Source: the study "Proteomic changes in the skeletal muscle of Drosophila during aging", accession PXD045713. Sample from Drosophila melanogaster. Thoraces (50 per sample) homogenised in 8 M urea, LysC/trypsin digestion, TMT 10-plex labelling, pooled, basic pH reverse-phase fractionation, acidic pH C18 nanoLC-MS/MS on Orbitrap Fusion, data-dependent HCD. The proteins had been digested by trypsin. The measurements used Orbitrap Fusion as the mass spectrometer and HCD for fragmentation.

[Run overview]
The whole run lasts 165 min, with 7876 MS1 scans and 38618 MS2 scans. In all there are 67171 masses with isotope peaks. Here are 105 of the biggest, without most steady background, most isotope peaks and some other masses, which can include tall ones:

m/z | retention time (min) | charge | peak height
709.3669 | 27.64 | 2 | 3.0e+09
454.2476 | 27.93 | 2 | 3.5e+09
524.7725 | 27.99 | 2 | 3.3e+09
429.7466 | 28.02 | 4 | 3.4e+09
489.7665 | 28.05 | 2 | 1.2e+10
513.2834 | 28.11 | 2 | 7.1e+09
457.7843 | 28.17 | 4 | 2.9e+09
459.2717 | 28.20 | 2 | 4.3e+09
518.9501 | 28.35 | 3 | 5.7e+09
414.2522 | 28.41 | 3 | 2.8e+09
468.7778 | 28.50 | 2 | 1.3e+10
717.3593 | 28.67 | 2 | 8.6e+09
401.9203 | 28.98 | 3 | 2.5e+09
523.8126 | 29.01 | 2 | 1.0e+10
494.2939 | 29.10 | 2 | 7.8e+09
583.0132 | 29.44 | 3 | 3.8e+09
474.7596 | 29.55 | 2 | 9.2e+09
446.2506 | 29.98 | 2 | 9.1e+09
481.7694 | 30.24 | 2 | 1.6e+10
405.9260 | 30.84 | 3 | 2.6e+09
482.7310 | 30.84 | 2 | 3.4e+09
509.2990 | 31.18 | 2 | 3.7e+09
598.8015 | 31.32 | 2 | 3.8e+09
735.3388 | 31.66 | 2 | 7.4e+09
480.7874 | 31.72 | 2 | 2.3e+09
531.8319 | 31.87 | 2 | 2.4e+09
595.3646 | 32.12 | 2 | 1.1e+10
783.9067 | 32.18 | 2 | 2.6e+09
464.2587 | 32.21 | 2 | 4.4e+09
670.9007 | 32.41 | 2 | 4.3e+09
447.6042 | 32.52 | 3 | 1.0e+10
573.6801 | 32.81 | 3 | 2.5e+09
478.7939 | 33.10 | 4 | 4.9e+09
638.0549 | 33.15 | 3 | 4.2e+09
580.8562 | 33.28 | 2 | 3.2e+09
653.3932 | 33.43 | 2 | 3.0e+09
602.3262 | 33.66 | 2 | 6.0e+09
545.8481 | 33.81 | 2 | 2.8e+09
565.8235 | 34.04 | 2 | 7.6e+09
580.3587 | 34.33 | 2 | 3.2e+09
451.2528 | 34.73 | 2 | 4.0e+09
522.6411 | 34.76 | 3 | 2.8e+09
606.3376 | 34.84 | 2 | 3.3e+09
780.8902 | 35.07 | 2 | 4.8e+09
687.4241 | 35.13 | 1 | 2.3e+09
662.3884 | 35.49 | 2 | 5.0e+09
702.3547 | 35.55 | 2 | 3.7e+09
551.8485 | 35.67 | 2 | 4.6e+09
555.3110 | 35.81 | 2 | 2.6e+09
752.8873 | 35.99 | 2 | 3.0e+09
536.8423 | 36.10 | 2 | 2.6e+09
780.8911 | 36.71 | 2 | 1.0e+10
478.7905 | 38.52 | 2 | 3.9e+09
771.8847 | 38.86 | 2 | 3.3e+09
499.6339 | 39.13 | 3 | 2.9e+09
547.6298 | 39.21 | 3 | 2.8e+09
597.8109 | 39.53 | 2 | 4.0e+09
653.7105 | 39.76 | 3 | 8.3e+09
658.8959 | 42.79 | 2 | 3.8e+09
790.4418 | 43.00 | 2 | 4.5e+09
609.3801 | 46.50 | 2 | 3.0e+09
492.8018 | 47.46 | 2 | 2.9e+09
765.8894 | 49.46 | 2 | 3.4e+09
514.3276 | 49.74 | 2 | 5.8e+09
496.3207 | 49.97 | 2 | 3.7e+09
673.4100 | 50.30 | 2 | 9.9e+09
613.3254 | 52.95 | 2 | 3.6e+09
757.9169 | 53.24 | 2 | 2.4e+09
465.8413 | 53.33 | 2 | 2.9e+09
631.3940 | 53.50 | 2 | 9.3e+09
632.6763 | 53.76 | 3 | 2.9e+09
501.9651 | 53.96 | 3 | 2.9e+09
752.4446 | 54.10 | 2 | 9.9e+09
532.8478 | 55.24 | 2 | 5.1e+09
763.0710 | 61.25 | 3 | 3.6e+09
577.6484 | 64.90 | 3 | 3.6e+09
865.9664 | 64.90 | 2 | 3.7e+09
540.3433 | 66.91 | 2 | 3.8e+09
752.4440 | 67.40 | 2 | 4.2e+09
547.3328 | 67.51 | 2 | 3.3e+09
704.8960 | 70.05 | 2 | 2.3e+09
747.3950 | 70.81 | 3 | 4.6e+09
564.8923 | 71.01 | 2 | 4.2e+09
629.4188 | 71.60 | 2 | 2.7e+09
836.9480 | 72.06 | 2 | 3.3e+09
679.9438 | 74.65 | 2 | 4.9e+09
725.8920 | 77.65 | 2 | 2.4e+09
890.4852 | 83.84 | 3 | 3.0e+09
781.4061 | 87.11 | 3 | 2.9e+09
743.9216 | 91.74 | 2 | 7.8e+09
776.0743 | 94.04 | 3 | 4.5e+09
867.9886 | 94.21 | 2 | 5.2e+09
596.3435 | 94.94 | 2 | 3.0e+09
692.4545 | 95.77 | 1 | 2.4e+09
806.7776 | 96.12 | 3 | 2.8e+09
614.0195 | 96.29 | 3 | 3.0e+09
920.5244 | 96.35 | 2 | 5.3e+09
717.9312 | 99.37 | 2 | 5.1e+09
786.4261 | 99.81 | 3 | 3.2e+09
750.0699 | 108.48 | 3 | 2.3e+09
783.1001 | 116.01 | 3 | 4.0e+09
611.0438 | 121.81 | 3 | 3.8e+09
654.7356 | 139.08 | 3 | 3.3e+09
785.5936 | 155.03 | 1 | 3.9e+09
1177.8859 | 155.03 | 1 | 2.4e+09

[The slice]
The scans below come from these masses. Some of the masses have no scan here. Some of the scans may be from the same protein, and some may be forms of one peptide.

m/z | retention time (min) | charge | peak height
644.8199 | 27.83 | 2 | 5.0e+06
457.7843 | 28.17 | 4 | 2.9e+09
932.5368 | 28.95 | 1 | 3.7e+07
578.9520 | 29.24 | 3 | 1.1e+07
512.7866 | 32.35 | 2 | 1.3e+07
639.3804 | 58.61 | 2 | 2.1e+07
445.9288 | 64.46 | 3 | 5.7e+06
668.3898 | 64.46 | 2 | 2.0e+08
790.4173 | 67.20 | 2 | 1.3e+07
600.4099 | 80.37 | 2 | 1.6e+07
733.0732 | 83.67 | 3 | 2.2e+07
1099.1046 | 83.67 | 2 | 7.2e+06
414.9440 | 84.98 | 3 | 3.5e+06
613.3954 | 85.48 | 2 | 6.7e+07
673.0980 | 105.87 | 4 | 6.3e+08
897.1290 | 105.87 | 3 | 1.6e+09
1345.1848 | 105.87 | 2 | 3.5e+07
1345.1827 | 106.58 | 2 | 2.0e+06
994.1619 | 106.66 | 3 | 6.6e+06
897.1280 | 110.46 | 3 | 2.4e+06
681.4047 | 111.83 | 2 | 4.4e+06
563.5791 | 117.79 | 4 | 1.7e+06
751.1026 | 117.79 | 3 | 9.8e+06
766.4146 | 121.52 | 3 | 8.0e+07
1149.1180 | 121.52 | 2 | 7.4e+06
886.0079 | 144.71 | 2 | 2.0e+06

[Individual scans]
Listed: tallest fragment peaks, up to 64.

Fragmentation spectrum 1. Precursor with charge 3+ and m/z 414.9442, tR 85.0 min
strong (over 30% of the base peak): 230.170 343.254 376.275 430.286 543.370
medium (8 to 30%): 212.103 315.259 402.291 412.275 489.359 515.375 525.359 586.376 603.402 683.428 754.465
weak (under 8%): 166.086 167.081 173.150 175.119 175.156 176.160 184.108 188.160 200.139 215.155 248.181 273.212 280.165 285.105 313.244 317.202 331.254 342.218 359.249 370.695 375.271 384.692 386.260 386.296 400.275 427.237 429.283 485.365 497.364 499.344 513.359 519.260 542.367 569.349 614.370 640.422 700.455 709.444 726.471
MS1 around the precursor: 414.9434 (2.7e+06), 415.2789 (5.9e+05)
Fragment assignments:
* 376.275 = y1
* 489.359 = y2
* 603.402 = y3
* 700.455 = y4
* 343.254 = b1
* 430.286 = b2
* 543.370 = b3
* 640.422 = b4
* 754.465 = b5
* 359.249 = y1-NH3
* 586.376 = y3-NH3
* 683.428 = y4-NH3
* 342.218 = y4-NH3^2
* 412.275 = b2-H2O
* 525.359 = b3-H2O
* 315.259 = a1
* 402.291 = a2
* 515.375 = a3
* 726.471 = a5
* 184.108 = int(PN-CO)
* 212.103 = int(PN)
* 230.170 = whole tag
Match: [TMT6plex]-LSLPNIK[TMT6plex] 0.99

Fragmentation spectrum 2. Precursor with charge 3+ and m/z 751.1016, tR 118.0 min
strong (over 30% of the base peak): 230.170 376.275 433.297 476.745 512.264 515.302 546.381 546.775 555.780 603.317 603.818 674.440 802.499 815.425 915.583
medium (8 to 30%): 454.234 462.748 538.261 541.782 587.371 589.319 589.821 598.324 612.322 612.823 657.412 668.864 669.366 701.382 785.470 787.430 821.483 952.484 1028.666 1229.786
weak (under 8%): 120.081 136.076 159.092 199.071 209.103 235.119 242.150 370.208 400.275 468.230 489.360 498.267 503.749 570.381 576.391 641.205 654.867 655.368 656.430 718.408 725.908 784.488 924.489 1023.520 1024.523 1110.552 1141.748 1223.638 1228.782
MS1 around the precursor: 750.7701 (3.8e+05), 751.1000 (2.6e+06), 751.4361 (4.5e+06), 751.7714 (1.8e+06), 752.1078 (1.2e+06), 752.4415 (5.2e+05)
Fragment assignments:
* 376.275 = y1
* 433.297 = y2
* 546.381 = y3
* 674.440 = y4
* 802.499 = y5
* 915.583 = y6
* 1028.666 = y7
* 1141.748 = y8
* 1228.782 = y9
* 400.275 = b2
* 515.302 = b3
* 701.382 = b4
* 815.425 = b5
* 952.484 = b6
* 476.745 = b6^2
* 1023.520 = b7
* 512.264 = b7^2
* 1110.552 = b8
* 555.780 = b8^2
* 1223.638 = b9
* 612.322 = b9^2
* 668.864 = b10^2
* 656.430 = y4-H2O
* 657.412 = y4-NH3
* 785.470 = y5-NH3
* 468.230 = b6-NH3^2
* 503.749 = b7-NH3^2
* 546.775 = b8-H2O^2
* 603.317 = b9-H2O^2
* 787.430 = a5
* 924.489 = a6
* 209.103 = int(HA)
* 242.150 = int(LQ)
* 370.208 = int(LQQ)
* 159.092 = immonium W
* 230.170 = whole tag
* 603.818 = b9-H2O^2 M+1
* 612.823 = b9^2 M+1
* 669.366 = b10^2 M+1
* 1024.523 = b7 M+1
* 1229.786 = y9 M+1
Match: [TMT6plex]-GLDWNHASLILQQLGK[TMT6plex] 0.99

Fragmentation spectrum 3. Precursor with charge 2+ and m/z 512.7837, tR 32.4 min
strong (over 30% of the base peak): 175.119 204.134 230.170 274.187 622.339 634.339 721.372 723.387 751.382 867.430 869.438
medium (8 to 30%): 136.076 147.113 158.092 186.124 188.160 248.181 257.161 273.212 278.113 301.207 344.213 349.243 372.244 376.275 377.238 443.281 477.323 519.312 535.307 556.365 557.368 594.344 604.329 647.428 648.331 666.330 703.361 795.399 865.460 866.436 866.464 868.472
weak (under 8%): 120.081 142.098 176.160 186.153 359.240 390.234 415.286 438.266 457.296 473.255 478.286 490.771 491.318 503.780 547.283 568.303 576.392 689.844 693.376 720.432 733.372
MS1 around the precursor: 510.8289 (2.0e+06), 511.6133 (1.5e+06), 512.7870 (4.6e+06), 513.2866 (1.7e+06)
Fragment assignments:
* 175.119 = y1
* 274.187 = y2
* 547.283 = y5
* 648.331 = y6
* 377.238 = b1
* 478.286 = b2
* 535.307 = b3
* 622.339 = b4
* 751.382 = b5
* 158.092 = y1-NH3
* 257.161 = y2-NH3
* 604.329 = b4-H2O
* 733.372 = b5-H2O
* 349.243 = a1
* 594.344 = a4
* 723.387 = a5
* 503.780 = parent-H2O^2
* 120.081 = immonium F
* 230.170 = whole tag
Match: [TMT6plex]-FTGSEVR 0.99

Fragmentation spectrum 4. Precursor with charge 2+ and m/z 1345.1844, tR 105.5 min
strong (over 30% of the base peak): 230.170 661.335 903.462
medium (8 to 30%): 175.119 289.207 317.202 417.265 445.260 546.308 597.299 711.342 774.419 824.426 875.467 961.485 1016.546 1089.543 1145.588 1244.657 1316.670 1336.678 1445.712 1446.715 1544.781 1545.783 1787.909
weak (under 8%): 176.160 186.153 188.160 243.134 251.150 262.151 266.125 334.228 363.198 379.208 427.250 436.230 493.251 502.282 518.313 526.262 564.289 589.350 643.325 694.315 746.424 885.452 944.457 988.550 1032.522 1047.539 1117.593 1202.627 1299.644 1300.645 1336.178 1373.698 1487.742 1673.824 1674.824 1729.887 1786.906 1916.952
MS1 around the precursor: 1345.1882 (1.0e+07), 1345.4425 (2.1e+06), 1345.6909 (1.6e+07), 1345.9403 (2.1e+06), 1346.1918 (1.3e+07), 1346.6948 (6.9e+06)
Fragment assignments:
* 175.119 = y1
* 262.151 = y2
* 363.198 = y3
* 526.262 = y4
* 597.299 = y5
* 711.342 = y6
* 824.426 = y7
* 961.485 = y8
* 1032.522 = y9
* 1089.543 = y10
* 1202.627 = y11
* 1316.670 = y12
* 1445.712 = y13
* 1544.781 = y14
* 1673.824 = y15
* 1786.906 = y16
* 317.202 = b1
* 445.260 = b2
* 546.308 = b3
* 661.335 = b4
* 774.419 = b5
* 903.462 = b6
* 1016.546 = b7
* 1145.588 = b8
* 1244.657 = b9
* 1373.698 = b10
* 1487.742 = b11
* 694.315 = y6-NH3
* 944.457 = y8-NH3
* 1299.644 = y12-NH3
* 427.250 = b2-H2O
* 643.325 = b4-H2O
* 885.452 = b6-H2O
* 289.207 = a1
* 417.265 = a2
* 518.313 = a3
* 746.424 = a5
* 875.467 = a6
* 988.550 = a7
* 1117.593 = a8
* 1336.178 = parent-H2O^2
* 1336.678 = parent-NH3^2
* 243.134 = int(LE)
* 251.150 = int(HL)
* 266.125 = int(GAH)
* 379.208 = int(LGAH)
* 436.230 = int(AHLN)
* 230.170 = whole tag
* 1300.645 = y12-NH3 M+1
* 1446.715 = y13 M+1
* 1545.783 = y14 M+1
* 1674.824 = y15 M+1
* 1787.909 = y16 M+1
Match: [TMT6plex]-SQTDLELEVENLGAHLNAYTSR 0.99

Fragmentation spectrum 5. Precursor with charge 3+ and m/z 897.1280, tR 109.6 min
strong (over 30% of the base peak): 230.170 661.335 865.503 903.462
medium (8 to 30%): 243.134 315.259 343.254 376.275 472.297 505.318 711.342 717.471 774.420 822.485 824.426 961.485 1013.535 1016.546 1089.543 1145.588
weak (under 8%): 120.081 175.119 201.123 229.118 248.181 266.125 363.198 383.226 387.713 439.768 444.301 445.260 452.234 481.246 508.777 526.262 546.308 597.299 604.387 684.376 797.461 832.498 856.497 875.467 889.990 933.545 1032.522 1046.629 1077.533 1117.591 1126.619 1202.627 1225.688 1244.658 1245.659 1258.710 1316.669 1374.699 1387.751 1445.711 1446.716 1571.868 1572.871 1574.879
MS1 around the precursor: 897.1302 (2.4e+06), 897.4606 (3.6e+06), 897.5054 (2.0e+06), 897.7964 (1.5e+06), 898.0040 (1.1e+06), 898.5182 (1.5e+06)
Same neutral mass as scan 4, in a different charge state, but 4 min later. Shared peaks include that scan's y6, y7, y8, y9, y10, y11, y12 and y13.
Fragment assignments:
* 175.119 = y1
* 363.198 = y3
* 526.262 = y4
* 597.299 = y5
* 711.342 = y6
* 824.426 = y7
* 961.485 = y8
* 481.246 = y8^2
* 1032.522 = y9
* 1089.543 = y10
* 1202.627 = y11
* 1316.669 = y12
* 1445.711 = y13
* 445.260 = b2
* 546.308 = b3
* 661.335 = b4
* 774.420 = b5
* 903.462 = b6
* 1016.546 = b7
* 1145.588 = b8
* 1244.658 = b9
* 875.467 = a6
* 1117.591 = a8
* 201.123 = int(DL-CO)
* 229.118 = int(DL)
* 243.134 = int(LE)
* 266.125 = int(GAH)
* 230.170 = whole tag
* 1245.659 = b9 M+1
* 1446.716 = y13 M+1
Match: [TMT6plex]-SQTDLELEVENLGAHLNAYTSR 0.99
Probably mixed in: [TMT6plex]-IEM[Oxidation]EITDLVEK[TMT6plex], charge 2, m/z 897.50; its peaks: y1 376.275, b2 472.297, y2 505.318, y3 604.387, y4 717.471, y5 832.498, y6 933.545, y7 1046.629, b7 1077.533

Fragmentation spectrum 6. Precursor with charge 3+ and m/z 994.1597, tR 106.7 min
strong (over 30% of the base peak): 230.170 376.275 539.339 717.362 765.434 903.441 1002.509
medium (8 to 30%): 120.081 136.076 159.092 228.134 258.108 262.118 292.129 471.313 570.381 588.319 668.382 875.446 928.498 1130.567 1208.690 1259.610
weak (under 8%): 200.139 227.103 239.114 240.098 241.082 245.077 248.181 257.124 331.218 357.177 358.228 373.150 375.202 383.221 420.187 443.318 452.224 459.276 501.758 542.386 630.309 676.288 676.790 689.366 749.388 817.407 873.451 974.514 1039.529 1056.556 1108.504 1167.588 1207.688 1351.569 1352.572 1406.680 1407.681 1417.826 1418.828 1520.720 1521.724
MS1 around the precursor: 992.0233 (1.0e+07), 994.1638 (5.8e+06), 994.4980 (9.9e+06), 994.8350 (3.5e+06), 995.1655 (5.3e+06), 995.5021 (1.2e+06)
Fragment assignments:
* 376.275 = y1
* 539.339 = y2
* 668.382 = y3
* 765.434 = y4
* 383.221 = y4^2
* 928.498 = y5
* 1056.556 = y6
* 1039.529 = y14^2
* 331.218 = b1
* 459.276 = b2
* 588.319 = b3
* 717.362 = b4
* 903.441 = b5
* 1002.509 = b6
* 1130.567 = b7
* 1259.610 = b8
* 1406.680 = b9
* 1520.720 = b10
* 1167.588 = y7-NH3
* 689.366 = a4
* 875.446 = a5
* 974.514 = a6
* 200.139 = int(VQ-CO)
* 227.103 = int(PE)
* 228.134 = int(VQ)
* 240.098 = int(QE-H2O)
* 257.124 = int(QQ)
* 258.108 = int(QE)
* 262.118 = int(FN)
* 292.129 = int(YQ)
* 357.177 = int(VQE)
* 375.202 = int(FNL)
* 420.187 = int(YQQ)
* 120.081 = immonium F
* 136.076 = immonium Y
* 159.092 = immonium W
* 230.170 = whole tag
* 1407.681 = b9 M+1
* 1521.724 = b10 M+1
Match: [TMT6plex]-TQEEWVQEFNLYQQYPEYK[TMT6plex] 0.99

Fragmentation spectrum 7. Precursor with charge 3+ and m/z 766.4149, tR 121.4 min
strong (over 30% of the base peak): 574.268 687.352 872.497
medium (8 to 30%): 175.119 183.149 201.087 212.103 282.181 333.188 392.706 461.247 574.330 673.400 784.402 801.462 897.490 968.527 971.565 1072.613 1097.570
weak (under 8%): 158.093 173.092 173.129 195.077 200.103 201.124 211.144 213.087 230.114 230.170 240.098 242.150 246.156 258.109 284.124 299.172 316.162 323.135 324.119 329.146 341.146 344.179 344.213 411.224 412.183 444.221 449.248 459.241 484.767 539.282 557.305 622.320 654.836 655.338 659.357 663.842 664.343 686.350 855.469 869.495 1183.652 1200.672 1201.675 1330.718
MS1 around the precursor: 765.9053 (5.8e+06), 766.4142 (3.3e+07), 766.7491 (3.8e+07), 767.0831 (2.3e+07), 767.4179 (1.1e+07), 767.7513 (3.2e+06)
Fragment assignments:
* 175.119 = y1
* 246.156 = y2
* 333.188 = y3
* 461.247 = y4
* 574.330 = y5
* 673.400 = y6
* 801.462 = y7
* 872.497 = y8
* 971.565 = y9
* 1072.613 = y10
* 1200.672 = y11
* 344.213 = b1
* 459.241 = b2
* 574.268 = b3
* 687.352 = b4
* 784.402 = b5
* 897.490 = b6
* 968.527 = b7
* 1097.570 = b8
* 158.093 = y1-NH3
* 316.162 = y3-NH3
* 444.221 = y4-NH3
* 557.305 = y5-NH3
* 855.469 = y8-NH3
* 1183.652 = y11-NH3
* 659.357 = a4
* 869.495 = a6
* 173.092 = int(AE-CO)
* 173.129 = int(TV-CO)
* 183.149 = int(IP-CO)
* 200.103 = int(AQ)
* 201.087 = int(AE)
* 201.124 = int(TV)
* 211.144 = int(IP)
* 212.103 = int(QT-H2O)
* 230.114 = int(QT)
* 240.098 = int(EQ-H2O)
* 242.150 = int(LQ)
* 258.109 = int(EQ)
* 282.181 = int(PIA)
* 299.172 = int(VAQ)
* 329.146 = int(AEQ)
* 411.224 = int(PIAE)
* 539.282 = int(PIAEQ)
* 230.170 = whole tag
* 1201.675 = y11 M+1
Match: [TMT6plex]-NDDIPIAEQTVAQVLQSAR 0.99

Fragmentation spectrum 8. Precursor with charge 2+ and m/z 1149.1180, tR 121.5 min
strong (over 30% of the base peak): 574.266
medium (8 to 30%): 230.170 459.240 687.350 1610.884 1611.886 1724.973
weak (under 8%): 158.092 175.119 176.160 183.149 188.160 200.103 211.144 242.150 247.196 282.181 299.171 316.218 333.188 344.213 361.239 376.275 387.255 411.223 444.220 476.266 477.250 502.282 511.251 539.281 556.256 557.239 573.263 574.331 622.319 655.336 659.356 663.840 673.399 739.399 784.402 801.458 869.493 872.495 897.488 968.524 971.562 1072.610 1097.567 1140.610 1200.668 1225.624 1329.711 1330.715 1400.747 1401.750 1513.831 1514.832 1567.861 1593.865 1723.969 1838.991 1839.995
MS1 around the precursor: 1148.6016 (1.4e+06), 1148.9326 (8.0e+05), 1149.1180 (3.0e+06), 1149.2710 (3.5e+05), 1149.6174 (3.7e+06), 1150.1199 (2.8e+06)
Same neutral mass as scan 7, in a different charge state and at about the same time. Shared peaks include that scan's y3, y5, y6, y7, y8, y9, y10 and y11.
Fragment assignments:
* 175.119 = y1
* 333.188 = y3
* 574.331 = y5
* 673.399 = y6
* 801.458 = y7
* 872.495 = y8
* 971.562 = y9
* 1072.610 = y10
* 1200.668 = y11
* 1329.711 = y12
* 1400.747 = y13
* 1513.831 = y14
* 1610.884 = y15
* 1723.969 = y16
* 1838.991 = y17
* 344.213 = b1
* 459.240 = b2
* 574.266 = b3
* 687.350 = b4
* 784.402 = b5
* 897.488 = b6
* 968.524 = b7
* 1097.567 = b8
* 1225.624 = b9
* 158.092 = y1-NH3
* 444.220 = y4-NH3
* 1593.865 = y15-NH3
* 556.256 = b3-H2O
* 557.239 = b3-NH3
* 316.218 = a1
* 659.356 = a4
* 869.493 = a6
* 1140.610 = parent-NH3^2
* 183.149 = int(IP-CO)
* 200.103 = int(AQ)
* 211.144 = int(IP)
* 242.150 = int(LQ)
* 282.181 = int(PIA)
* 299.171 = int(VAQ)
* 411.223 = int(PIAE)
* 539.281 = int(PIAEQ)
* 230.170 = whole tag
* 1330.715 = y12 M+1
* 1401.750 = y13 M+1
* 1514.832 = y14 M+1
* 1611.886 = y15 M+1
* 1724.973 = y16 M+1
* 1839.995 = y17 M+1
Match: [TMT6plex]-NDDIPIAEQTVAQVLQSAR 0.99

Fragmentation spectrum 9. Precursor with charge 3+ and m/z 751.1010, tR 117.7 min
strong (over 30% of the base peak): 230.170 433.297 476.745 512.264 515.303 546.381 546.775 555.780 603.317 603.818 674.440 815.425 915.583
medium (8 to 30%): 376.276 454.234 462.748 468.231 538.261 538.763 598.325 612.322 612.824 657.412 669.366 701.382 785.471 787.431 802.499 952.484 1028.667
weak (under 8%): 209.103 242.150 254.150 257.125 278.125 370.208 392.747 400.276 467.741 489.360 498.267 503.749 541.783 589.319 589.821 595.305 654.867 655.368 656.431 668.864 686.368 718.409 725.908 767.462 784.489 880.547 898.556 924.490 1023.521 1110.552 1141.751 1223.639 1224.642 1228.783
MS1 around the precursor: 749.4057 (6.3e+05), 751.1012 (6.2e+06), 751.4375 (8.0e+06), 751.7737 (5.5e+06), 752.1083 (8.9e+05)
The same precursor as scan 2 and at about the same time. Shared peaks include that scan's y2, y3, y4, y5, y6, y7, y8 and y9.
Fragment assignments:
* 376.276 = y1
* 433.297 = y2
* 546.381 = y3
* 674.440 = y4
* 802.499 = y5
* 915.583 = y6
* 1028.667 = y7
* 1141.751 = y8
* 1228.783 = y9
* 400.276 = b2
* 515.303 = b3
* 701.382 = b4
* 815.425 = b5
* 952.484 = b6
* 476.745 = b6^2
* 1023.521 = b7
* 512.264 = b7^2
* 1110.552 = b8
* 555.780 = b8^2
* 1223.639 = b9
* 612.322 = b9^2
* 668.864 = b10^2
* 656.431 = y4-H2O
* 657.412 = y4-NH3
* 785.471 = y5-NH3
* 898.556 = y6-NH3
* 467.741 = b6-H2O^2
* 468.231 = b6-NH3^2
* 503.749 = b7-NH3^2
* 546.775 = b8-H2O^2
* 603.317 = b9-H2O^2
* 787.431 = a5
* 924.490 = a6
* 209.103 = int(HA)
* 242.150 = int(LQ)
* 257.125 = int(QQ)
* 370.208 = int(LQQ)
* 230.170 = whole tag
* 603.818 = b9-H2O^2 M+1
* 612.824 = b9^2 M+1
* 669.366 = b10^2 M+1
* 1224.642 = b9 M+1
Match: [TMT6plex]-GLDWNHASLILQQLGK[TMT6plex] 0.99

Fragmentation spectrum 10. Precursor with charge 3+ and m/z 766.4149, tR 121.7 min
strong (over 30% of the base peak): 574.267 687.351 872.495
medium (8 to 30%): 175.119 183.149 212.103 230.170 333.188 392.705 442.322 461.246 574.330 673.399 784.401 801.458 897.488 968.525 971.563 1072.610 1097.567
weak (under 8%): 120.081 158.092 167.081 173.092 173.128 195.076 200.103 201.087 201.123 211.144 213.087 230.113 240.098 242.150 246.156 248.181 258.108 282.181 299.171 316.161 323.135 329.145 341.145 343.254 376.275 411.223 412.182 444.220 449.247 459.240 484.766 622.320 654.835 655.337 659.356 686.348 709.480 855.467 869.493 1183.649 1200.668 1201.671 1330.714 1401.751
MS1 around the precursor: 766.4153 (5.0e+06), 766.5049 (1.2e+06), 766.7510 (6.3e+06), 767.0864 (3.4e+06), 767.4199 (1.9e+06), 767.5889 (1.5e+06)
Same precursor as scan 7 and at about the same time. Recurring here: that scan's y4, y5, y6, y7, y8, y9, y10 and y11.
Fragment assignments:
* 175.119 = y1
* 246.156 = y2
* 333.188 = y3
* 461.246 = y4
* 574.330 = y5
* 673.399 = y6
* 801.458 = y7
* 872.495 = y8
* 971.563 = y9
* 1072.610 = y10
* 1200.668 = y11
* 459.240 = b2
* 574.267 = b3
* 687.351 = b4
* 784.401 = b5
* 897.488 = b6
* 968.525 = b7
* 1097.567 = b8
* 158.092 = y1-NH3
* 316.161 = y3-NH3
* 444.220 = y4-NH3
* 855.467 = y8-NH3
* 1183.649 = y11-NH3
* 659.356 = a4
* 869.493 = a6
* 173.092 = int(AE-CO)
* 173.128 = int(TV-CO)
* 183.149 = int(IP-CO)
* 200.103 = int(AQ)
* 201.087 = int(AE)
* 201.123 = int(TV)
* 211.144 = int(IP)
* 212.103 = int(QT-H2O)
* 230.113 = int(QT)
* 240.098 = int(EQ-H2O)
* 242.150 = int(LQ)
* 258.108 = int(EQ)
* 282.181 = int(PIA)
* 299.171 = int(VAQ)
* 329.145 = int(AEQ)
* 411.223 = int(PIAE)
* 230.170 = whole tag
* 1201.671 = y11 M+1
Match: [TMT6plex]-NDDIPIAEQTVAQVLQSAR 0.99

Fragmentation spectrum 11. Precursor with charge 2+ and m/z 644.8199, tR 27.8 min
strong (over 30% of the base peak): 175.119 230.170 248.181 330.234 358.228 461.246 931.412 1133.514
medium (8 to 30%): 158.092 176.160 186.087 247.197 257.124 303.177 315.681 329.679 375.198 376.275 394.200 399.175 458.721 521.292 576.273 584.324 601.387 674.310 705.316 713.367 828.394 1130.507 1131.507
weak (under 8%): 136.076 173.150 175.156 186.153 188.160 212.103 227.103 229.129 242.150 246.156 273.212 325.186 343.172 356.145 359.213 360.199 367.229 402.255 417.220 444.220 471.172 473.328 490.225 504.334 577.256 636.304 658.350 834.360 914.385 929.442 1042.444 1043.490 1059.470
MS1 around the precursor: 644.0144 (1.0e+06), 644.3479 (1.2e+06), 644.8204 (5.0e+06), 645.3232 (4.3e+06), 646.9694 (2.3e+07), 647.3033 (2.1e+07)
Fragment assignments:
* 175.119 = y1
* 246.156 = y2
* 360.199 = y3
* 461.246 = y4
* 576.273 = y5
* 705.316 = y6
* 834.360 = y7
* 931.412 = y8
* 358.228 = b1
* 584.324 = b3
* 713.367 = b4
* 828.394 = b5
* 929.442 = b6
* 1043.490 = b7
* 158.092 = y1-NH3
* 229.129 = y2-NH3
* 343.172 = y3-NH3
* 444.220 = y4-NH3
* 914.385 = y8-NH3
* 330.234 = a1
* 636.304 = parent-NH3^2
* 186.087 = int(NA)
* 227.103 = int(PE)
* 356.145 = int(PEE)
* 471.172 = int(PEED)
* 230.170 = whole tag
Match: [TMT6plex]-QPEEDTNAR 0.99

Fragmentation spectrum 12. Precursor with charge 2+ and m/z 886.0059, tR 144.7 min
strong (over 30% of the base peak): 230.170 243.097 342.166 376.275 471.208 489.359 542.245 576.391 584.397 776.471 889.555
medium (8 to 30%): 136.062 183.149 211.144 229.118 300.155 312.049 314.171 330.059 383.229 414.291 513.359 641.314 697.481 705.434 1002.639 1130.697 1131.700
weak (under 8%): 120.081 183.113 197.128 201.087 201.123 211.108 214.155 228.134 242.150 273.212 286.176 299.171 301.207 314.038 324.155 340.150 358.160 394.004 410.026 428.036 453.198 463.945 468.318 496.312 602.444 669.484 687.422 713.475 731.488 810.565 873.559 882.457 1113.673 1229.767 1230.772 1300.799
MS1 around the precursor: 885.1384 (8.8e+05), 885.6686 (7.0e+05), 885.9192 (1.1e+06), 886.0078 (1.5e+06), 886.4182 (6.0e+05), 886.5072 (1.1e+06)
Fragment assignments:
* 376.275 = y1
* 489.359 = y2
* 576.391 = y3
* 705.434 = y4
* 776.471 = y5
* 889.555 = y6
* 1002.639 = y7
* 1130.697 = y8
* 1229.767 = y9
* 1300.799 = y10
* 243.097 = b2
* 342.166 = b3
* 471.208 = b4
* 542.245 = b5
* 641.314 = b6
* 882.457 = b8
* 687.422 = y4-H2O
* 1113.673 = y8-NH3
* 324.155 = b3-H2O
* 453.198 = b4-H2O
* 314.171 = a3
* 183.113 = int(SL-H2O)
* 201.087 = int(EA)
* 201.123 = int(SL)
* 211.108 = int(EV-H2O)
* 214.155 = int(QI-CO)
* 228.134 = int(VQ)
* 229.118 = int(EV)
* 242.150 = int(QI)
* 299.171 = int(AVQ)
* 300.155 = int(VEA)
* 340.150 = int(EVE-H2O)
* 358.160 = int(EVE)
* 230.170 = whole tag
* 1131.700 = y8 M+1
* 1230.772 = y9 M+1
Match: [Acetyl]-AEVEAVQIIAESLK[TMT6plex] 0.99

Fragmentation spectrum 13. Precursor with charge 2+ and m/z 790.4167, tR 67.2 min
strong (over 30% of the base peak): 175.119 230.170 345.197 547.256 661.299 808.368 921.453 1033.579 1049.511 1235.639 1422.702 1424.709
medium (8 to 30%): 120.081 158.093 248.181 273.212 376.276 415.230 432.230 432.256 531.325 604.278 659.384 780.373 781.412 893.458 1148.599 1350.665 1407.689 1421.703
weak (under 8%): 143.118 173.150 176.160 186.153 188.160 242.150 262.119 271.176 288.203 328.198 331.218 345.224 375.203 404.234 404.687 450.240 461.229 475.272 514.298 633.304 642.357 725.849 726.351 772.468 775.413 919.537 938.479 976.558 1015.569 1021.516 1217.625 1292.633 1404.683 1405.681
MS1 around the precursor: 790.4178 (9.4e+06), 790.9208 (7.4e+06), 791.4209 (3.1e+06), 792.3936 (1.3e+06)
Fragment assignments:
* 175.119 = y1
* 288.203 = y2
* 345.224 = y3
* 432.256 = y4
* 531.325 = y5
* 659.384 = y6
* 772.468 = y7
* 919.537 = y8
* 976.558 = y9
* 1033.579 = y10
* 1235.639 = y12
* 345.197 = b1
* 432.230 = b2
* 547.256 = b3
* 604.278 = b4
* 661.299 = b5
* 808.368 = b6
* 921.453 = b7
* 1049.511 = b8
* 1292.633 = b11
* 158.093 = y1-NH3
* 271.176 = y2-NH3
* 328.198 = y3-NH3
* 415.230 = y4-NH3
* 514.298 = y5-NH3
* 642.357 = y6-NH3
* 1015.569 = y10-H2O
* 1217.625 = y12-H2O
* 404.234 = a2
* 633.304 = a5
* 780.373 = a6
* 893.458 = a7
* 1021.516 = a8
* 781.412 = parent-H2O^2
* 242.150 = int(LQ)
* 262.119 = int(GGF)
* 375.203 = int(GGFL)
* 120.081 = immonium F
* 230.170 = whole tag
Match: [TMT6plex]-DSDGGFLQVSGIR 0.99

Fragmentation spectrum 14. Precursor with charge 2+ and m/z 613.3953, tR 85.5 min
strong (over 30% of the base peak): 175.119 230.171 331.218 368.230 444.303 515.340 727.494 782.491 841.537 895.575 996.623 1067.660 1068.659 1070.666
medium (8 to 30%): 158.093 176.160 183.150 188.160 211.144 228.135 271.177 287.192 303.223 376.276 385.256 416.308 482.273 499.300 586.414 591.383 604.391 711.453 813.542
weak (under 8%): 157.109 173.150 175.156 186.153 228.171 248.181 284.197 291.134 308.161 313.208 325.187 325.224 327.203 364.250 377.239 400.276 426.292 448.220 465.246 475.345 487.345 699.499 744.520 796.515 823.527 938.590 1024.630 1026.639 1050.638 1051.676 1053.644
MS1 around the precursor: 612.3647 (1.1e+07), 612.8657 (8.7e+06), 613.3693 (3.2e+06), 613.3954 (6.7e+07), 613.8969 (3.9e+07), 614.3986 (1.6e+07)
Fragment assignments:
* 175.119 = y1
* 385.256 = y3
* 499.300 = y4
* 711.453 = y6
* 782.491 = y7
* 895.575 = y8
* 331.218 = b1
* 444.303 = b2
* 515.340 = b3
* 727.494 = b5
* 841.537 = b6
* 938.590 = b7
* 1051.676 = b8
* 157.109 = y1-H2O
* 158.093 = y1-NH3
* 271.177 = y2-NH3
* 368.230 = y3-NH3
* 482.273 = y4-NH3
* 426.292 = b2-H2O
* 823.527 = b6-H2O
* 303.223 = a1
* 416.308 = a2
* 487.345 = a3
* 699.499 = a5
* 813.542 = a6
* 604.391 = parent-H2O^2
* 183.150 = int(PL-CO)
* 211.144 = int(PL)
* 228.135 = int(LN)
* 284.197 = int(LAV)
* 325.187 = int(LNP)
* 327.203 = int(VLN)
* 230.171 = whole tag
Match: [TMT6plex]-TLAVLNPLR 0.99

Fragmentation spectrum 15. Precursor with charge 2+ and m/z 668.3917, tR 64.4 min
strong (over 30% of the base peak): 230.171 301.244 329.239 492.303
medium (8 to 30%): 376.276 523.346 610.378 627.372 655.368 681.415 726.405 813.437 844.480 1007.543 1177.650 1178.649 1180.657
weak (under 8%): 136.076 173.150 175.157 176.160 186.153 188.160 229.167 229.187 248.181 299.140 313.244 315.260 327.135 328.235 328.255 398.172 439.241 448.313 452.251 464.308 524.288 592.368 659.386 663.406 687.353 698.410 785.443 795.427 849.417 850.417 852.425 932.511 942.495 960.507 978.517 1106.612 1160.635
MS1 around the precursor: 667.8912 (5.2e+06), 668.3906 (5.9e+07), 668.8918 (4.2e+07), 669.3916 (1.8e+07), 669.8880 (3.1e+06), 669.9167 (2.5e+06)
Fragment assignments:
* 376.276 = y1
* 523.346 = y2
* 610.378 = y3
* 681.415 = y4
* 844.480 = y5
* 1007.543 = y6
* 329.239 = b1
* 492.303 = b2
* 655.368 = b3
* 726.405 = b4
* 813.437 = b5
* 960.507 = b6
* 592.368 = y3-H2O
* 663.406 = y4-H2O
* 795.427 = b5-H2O
* 942.495 = b6-H2O
* 301.244 = a1
* 464.308 = a2
* 627.372 = a3
* 698.410 = a4
* 785.443 = a5
* 932.511 = a6
* 659.386 = parent-H2O^2
* 299.140 = int(YY-CO)
* 327.135 = int(YY)
* 398.172 = int(YYA)
* 136.076 = immonium Y
* 230.171 = whole tag
Match: [TMT6plex]-VYYASFK[TMT6plex] 0.99

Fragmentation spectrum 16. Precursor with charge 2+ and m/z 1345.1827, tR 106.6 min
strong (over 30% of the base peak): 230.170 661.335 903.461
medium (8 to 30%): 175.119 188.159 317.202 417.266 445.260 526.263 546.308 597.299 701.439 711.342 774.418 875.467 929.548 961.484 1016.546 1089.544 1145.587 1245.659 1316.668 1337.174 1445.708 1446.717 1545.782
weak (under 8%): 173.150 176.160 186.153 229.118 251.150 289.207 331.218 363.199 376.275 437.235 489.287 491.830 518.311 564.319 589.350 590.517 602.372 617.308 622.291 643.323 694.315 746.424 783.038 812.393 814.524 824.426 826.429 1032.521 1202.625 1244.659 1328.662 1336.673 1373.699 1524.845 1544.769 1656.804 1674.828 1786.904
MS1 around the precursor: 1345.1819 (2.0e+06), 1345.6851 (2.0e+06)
The same precursor as scan 4. Shared peaks include that scan's y8, y9, y10, y11, y12, y13, y14 and y16.
Fragment assignments:
* 175.119 = y1
* 363.199 = y3
* 526.263 = y4
* 597.299 = y5
* 711.342 = y6
* 824.426 = y7
* 961.484 = y8
* 1032.521 = y9
* 1089.544 = y10
* 1202.625 = y11
* 1316.668 = y12
* 1445.708 = y13
* 1544.769 = y14
* 1786.904 = y16
* 317.202 = b1
* 445.260 = b2
* 546.308 = b3
* 661.335 = b4
* 774.418 = b5
* 903.461 = b6
* 1016.546 = b7
* 1145.587 = b8
* 1244.659 = b9
* 1373.699 = b10
* 694.315 = y6-NH3
* 1656.804 = y15-NH3
* 643.323 = b4-H2O
* 289.207 = a1
* 417.266 = a2
* 518.311 = a3
* 746.424 = a5
* 875.467 = a6
* 1336.673 = parent-NH3^2
* 229.118 = int(DL)
* 251.150 = int(HL)
* 230.170 = whole tag
* 1337.174 = parent-NH3^2 M+1
* 1446.717 = y13 M+1
Match: [TMT6plex]-SQTDLELEVENLGAHLNAYTSR 0.99

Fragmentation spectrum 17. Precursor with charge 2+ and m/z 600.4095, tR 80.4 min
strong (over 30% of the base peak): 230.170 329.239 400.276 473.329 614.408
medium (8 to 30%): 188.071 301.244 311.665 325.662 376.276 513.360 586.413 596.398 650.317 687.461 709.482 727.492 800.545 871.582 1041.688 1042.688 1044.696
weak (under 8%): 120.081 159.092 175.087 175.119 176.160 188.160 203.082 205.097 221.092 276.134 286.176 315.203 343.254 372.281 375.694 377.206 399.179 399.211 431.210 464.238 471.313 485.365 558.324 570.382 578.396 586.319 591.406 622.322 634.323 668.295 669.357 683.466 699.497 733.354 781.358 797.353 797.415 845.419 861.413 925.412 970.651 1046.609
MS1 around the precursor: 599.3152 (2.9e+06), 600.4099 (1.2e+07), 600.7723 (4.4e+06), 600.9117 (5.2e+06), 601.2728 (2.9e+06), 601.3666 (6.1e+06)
Fragment assignments:
* 376.276 = y1
* 473.329 = y2
* 586.413 = y3
* 687.461 = y4
* 800.545 = y5
* 871.582 = y6
* 329.239 = b1
* 400.276 = b2
* 513.360 = b3
* 614.408 = b4
* 727.492 = b5
* 596.398 = b4-H2O
* 709.482 = b5-H2O
* 301.244 = a1
* 372.281 = a2
* 485.365 = a3
* 699.497 = a5
* 591.406 = parent-H2O^2
* 286.176 = int(ALT)
* 230.170 = whole tag
Match: [TMT6plex]-VALTLPK[TMT6plex] 0.99

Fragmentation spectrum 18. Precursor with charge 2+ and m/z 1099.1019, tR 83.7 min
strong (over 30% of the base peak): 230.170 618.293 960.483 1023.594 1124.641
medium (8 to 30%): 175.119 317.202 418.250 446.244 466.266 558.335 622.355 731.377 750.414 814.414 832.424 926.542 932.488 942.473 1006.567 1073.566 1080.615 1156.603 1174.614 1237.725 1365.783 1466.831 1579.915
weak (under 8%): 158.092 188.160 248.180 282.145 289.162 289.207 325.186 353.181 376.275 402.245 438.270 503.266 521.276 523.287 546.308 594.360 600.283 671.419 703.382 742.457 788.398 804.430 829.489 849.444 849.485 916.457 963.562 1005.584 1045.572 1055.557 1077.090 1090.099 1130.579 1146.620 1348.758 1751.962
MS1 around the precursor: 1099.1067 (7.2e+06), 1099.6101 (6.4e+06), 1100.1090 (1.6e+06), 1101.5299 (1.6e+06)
Fragment assignments:
* 175.119 = y1
* 402.245 = y3
* 558.335 = y5
* 671.419 = y6
* 742.457 = y7
* 829.489 = y8
* 926.542 = y9
* 1023.594 = y10
* 1124.641 = y11
* 1237.725 = y12
* 1365.783 = y13
* 1466.831 = y14
* 1579.915 = y15
* 1751.962 = y17
* 317.202 = b1
* 446.244 = b2
* 503.266 = b3
* 618.293 = b4
* 731.377 = b5
* 832.424 = b6
* 960.483 = b7
* 1073.566 = b8
* 1174.614 = b9
* 158.092 = y1-NH3
* 1005.584 = y10-H2O
* 1006.567 = y10-NH3
* 1348.758 = y13-NH3
* 932.488 = y18-NH3^2
* 600.283 = b4-H2O
* 814.414 = b6-H2O
* 942.473 = b7-H2O
* 1055.557 = b8-H2O
* 1156.603 = b9-H2O
* 289.207 = a1
* 418.250 = a2
* 703.382 = a5
* 804.430 = a6
* 1045.572 = a8
* 1146.620 = a9
* 1090.099 = parent-H2O^2
* 282.145 = int(PPS)
* 353.181 = int(PPSA)
* 466.266 = int(PPSAL)
* 523.287 = int(PPSALG)
* 230.170 = whole tag
Match: [TMT6plex]-SEGDLTQITPPSALGVQVR 0.99

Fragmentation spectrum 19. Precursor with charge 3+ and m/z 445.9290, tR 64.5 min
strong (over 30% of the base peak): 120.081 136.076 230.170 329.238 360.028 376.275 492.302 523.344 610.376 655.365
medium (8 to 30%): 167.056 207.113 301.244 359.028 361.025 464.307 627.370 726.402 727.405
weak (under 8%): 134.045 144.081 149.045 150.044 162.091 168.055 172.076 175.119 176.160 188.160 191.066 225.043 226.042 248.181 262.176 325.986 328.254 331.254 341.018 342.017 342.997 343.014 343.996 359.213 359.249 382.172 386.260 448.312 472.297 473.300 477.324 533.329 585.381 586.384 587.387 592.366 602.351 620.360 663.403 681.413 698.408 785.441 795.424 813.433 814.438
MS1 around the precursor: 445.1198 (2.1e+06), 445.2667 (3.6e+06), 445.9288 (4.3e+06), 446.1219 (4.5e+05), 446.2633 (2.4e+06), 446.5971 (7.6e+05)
Same neutral mass as scan 15, at another charge and at about the same time. Shared peaks include that scan's b2, b3, b4, b5, y1, y2, y3 and y4.
Fragment assignments:
* 376.275 = y1
* 523.344 = y2
* 262.176 = y2^2
* 610.376 = y3
* 681.413 = y4
* 329.238 = b1
* 492.302 = b2
* 655.365 = b3
* 726.402 = b4
* 813.433 = b5
* 359.249 = y1-NH3
* 592.366 = y3-H2O
* 663.403 = y4-H2O
* 795.424 = b5-H2O
* 301.244 = a1
* 464.307 = a2
* 627.370 = a3
* 698.408 = a4
* 785.441 = a5
* 120.081 = immonium F
* 136.076 = immonium Y
* 230.170 = whole tag
* 814.438 = b5 M+1
Match: [TMT6plex]-VYYASFK[TMT6plex] 0.99

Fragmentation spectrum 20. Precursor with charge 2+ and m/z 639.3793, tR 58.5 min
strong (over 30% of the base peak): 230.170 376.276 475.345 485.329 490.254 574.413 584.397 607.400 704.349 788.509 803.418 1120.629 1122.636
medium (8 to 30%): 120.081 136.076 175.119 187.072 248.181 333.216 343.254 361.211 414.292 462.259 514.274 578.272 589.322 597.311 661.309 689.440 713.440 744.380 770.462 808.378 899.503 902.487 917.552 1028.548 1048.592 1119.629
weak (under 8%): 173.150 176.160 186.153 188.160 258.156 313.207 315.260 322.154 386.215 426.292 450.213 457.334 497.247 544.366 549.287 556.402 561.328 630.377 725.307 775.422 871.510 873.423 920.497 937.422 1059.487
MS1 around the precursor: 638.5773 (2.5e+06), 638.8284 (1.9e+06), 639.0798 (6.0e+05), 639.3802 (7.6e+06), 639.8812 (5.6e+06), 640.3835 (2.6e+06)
Fragment assignments:
* 376.276 = y1
* 475.345 = y2
* 574.413 = y3
* 689.440 = y4
* 788.509 = y5
* 917.552 = y6
* 361.211 = b1
* 490.254 = b2
* 589.322 = b3
* 704.349 = b4
* 803.418 = b5
* 902.487 = b6
* 457.334 = y2-H2O
* 556.402 = y3-H2O
* 333.216 = a1
* 462.259 = a2
* 561.328 = a3
* 775.422 = a5
* 630.377 = parent-H2O^2
* 230.170 = whole tag
Match: [TMT6plex]-MEVDVVK[TMT6plex] 0.99

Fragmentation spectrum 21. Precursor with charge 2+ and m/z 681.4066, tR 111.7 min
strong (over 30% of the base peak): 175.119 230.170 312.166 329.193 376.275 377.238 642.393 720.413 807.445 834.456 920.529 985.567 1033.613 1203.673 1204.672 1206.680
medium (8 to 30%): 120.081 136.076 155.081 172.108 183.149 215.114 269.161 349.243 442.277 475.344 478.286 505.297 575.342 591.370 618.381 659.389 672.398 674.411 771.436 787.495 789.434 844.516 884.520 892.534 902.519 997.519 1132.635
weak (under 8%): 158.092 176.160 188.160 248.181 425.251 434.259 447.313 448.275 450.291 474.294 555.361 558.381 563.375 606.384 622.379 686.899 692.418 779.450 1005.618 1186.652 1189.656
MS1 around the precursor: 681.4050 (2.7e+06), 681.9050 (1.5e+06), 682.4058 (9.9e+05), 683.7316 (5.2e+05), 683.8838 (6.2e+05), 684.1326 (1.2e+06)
Fragment assignments:
* 175.119 = y1
* 329.193 = y3
* 442.277 = y4
* 555.361 = y5
* 642.393 = y6
* 771.436 = y7
* 884.520 = y8
* 985.567 = y9
* 377.238 = b1
* 478.286 = b2
* 591.370 = b3
* 720.413 = b4
* 807.445 = b5
* 920.529 = b6
* 1033.613 = b7
* 158.092 = y1-NH3
* 215.114 = y2-NH3
* 312.166 = y3-NH3
* 425.251 = y4-NH3
* 789.434 = b5-H2O
* 902.519 = b6-H2O
* 349.243 = a1
* 450.291 = a2
* 563.375 = a3
* 692.418 = a4
* 779.450 = a5
* 892.534 = a6
* 1005.618 = a7
* 672.398 = parent-H2O^2
* 155.081 = int(PG)
* 120.081 = immonium F
* 230.170 = whole tag
Match: [TMT6plex]-FTLESLLPGR 0.99

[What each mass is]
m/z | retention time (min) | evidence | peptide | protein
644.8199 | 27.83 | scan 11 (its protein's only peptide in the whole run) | [TMT6plex]-QPEEDTNAR | PpD3 (rests on one peptide)
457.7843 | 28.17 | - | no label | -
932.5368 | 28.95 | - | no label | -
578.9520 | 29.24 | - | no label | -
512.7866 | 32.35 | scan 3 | [TMT6plex]-FTGSEVR | UQCR-C1
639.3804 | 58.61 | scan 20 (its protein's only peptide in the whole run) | [TMT6plex]-MEVDVVK[TMT6plex] | Usp14 (rests on one peptide)
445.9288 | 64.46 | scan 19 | [TMT6plex]-VYYASFK[TMT6plex] | RH54067p (Q8SXE7)
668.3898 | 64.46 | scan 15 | [TMT6plex]-VYYASFK[TMT6plex] | RH54067p (Q8SXE7)
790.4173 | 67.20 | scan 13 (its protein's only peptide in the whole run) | [TMT6plex]-DSDGGFLQVSGIR | NT5E-2 (rests on one peptide)
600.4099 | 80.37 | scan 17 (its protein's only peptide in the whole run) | [TMT6plex]-VALTLPK[TMT6plex] | Spn43Ad (rests on one peptide)
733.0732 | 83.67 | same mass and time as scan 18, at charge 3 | [TMT6plex]-SEGDLTQITPPSALGVQVR | Hacl
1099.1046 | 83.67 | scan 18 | [TMT6plex]-SEGDLTQITPPSALGVQVR | Hacl
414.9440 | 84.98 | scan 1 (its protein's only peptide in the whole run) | [TMT6plex]-LSLPNIK[TMT6plex] | eIF3d1 (rests on one peptide)
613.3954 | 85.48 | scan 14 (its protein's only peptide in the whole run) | [TMT6plex]-TLAVLNPLR | Yip1d1 (rests on one peptide)
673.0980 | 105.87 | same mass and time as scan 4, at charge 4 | [TMT6plex]-SQTDLELEVENLGAHLNAYTSR | UQCR-C1
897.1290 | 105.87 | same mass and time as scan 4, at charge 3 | [TMT6plex]-SQTDLELEVENLGAHLNAYTSR | UQCR-C1
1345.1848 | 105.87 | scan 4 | [TMT6plex]-SQTDLELEVENLGAHLNAYTSR | UQCR-C1
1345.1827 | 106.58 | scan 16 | [TMT6plex]-SQTDLELEVENLGAHLNAYTSR | UQCR-C1
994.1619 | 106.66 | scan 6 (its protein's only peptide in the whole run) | [TMT6plex]-TQEEWVQEFNLYQQYPEYK[TMT6plex] | RE54691p (Q9W1F5) (rests on one peptide)
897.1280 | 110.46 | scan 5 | [TMT6plex]-SQTDLELEVENLGAHLNAYTSR | UQCR-C1
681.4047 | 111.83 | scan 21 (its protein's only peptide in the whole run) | [TMT6plex]-FTLESLLPGR | Ptp10D (rests on one peptide)
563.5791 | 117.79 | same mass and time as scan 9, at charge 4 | [TMT6plex]-GLDWNHASLILQQLGK[TMT6plex] | RH54067p (Q8SXE7)
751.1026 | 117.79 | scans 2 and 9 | [TMT6plex]-GLDWNHASLILQQLGK[TMT6plex] | RH54067p (Q8SXE7)
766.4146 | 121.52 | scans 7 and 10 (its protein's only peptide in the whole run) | [TMT6plex]-NDDIPIAEQTVAQVLQSAR | zetaCOP-RA (rests on one peptide)
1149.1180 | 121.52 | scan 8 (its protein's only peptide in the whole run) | [TMT6plex]-NDDIPIAEQTVAQVLQSAR | zetaCOP-RA (rests on one peptide)
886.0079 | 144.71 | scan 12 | [Acetyl]-AEVEAVQIIAESLK[TMT6plex] | Hacl

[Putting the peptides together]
- Scans 2, 9, 15 and 19: 2 peptides of RH54067p (CG9498, Q8SXE7). These scans cover residues 155-170 and 325-331 of its 424 residues.
- Scans 3, 4, 5 and 16: 2 peptides of Mitochondrial-processing peptidase subunit beta (UQCR-C1, Q9VFF0). These scans cover residues 98-119 and 260-266 of its 470 residues.
- Scans 12 and 18: 2 peptides of 2-hydroxyacyl-CoA lyase (Hacl, Q7K3B7). These scans cover residues 2-15 and 489-507 of its 568 residues.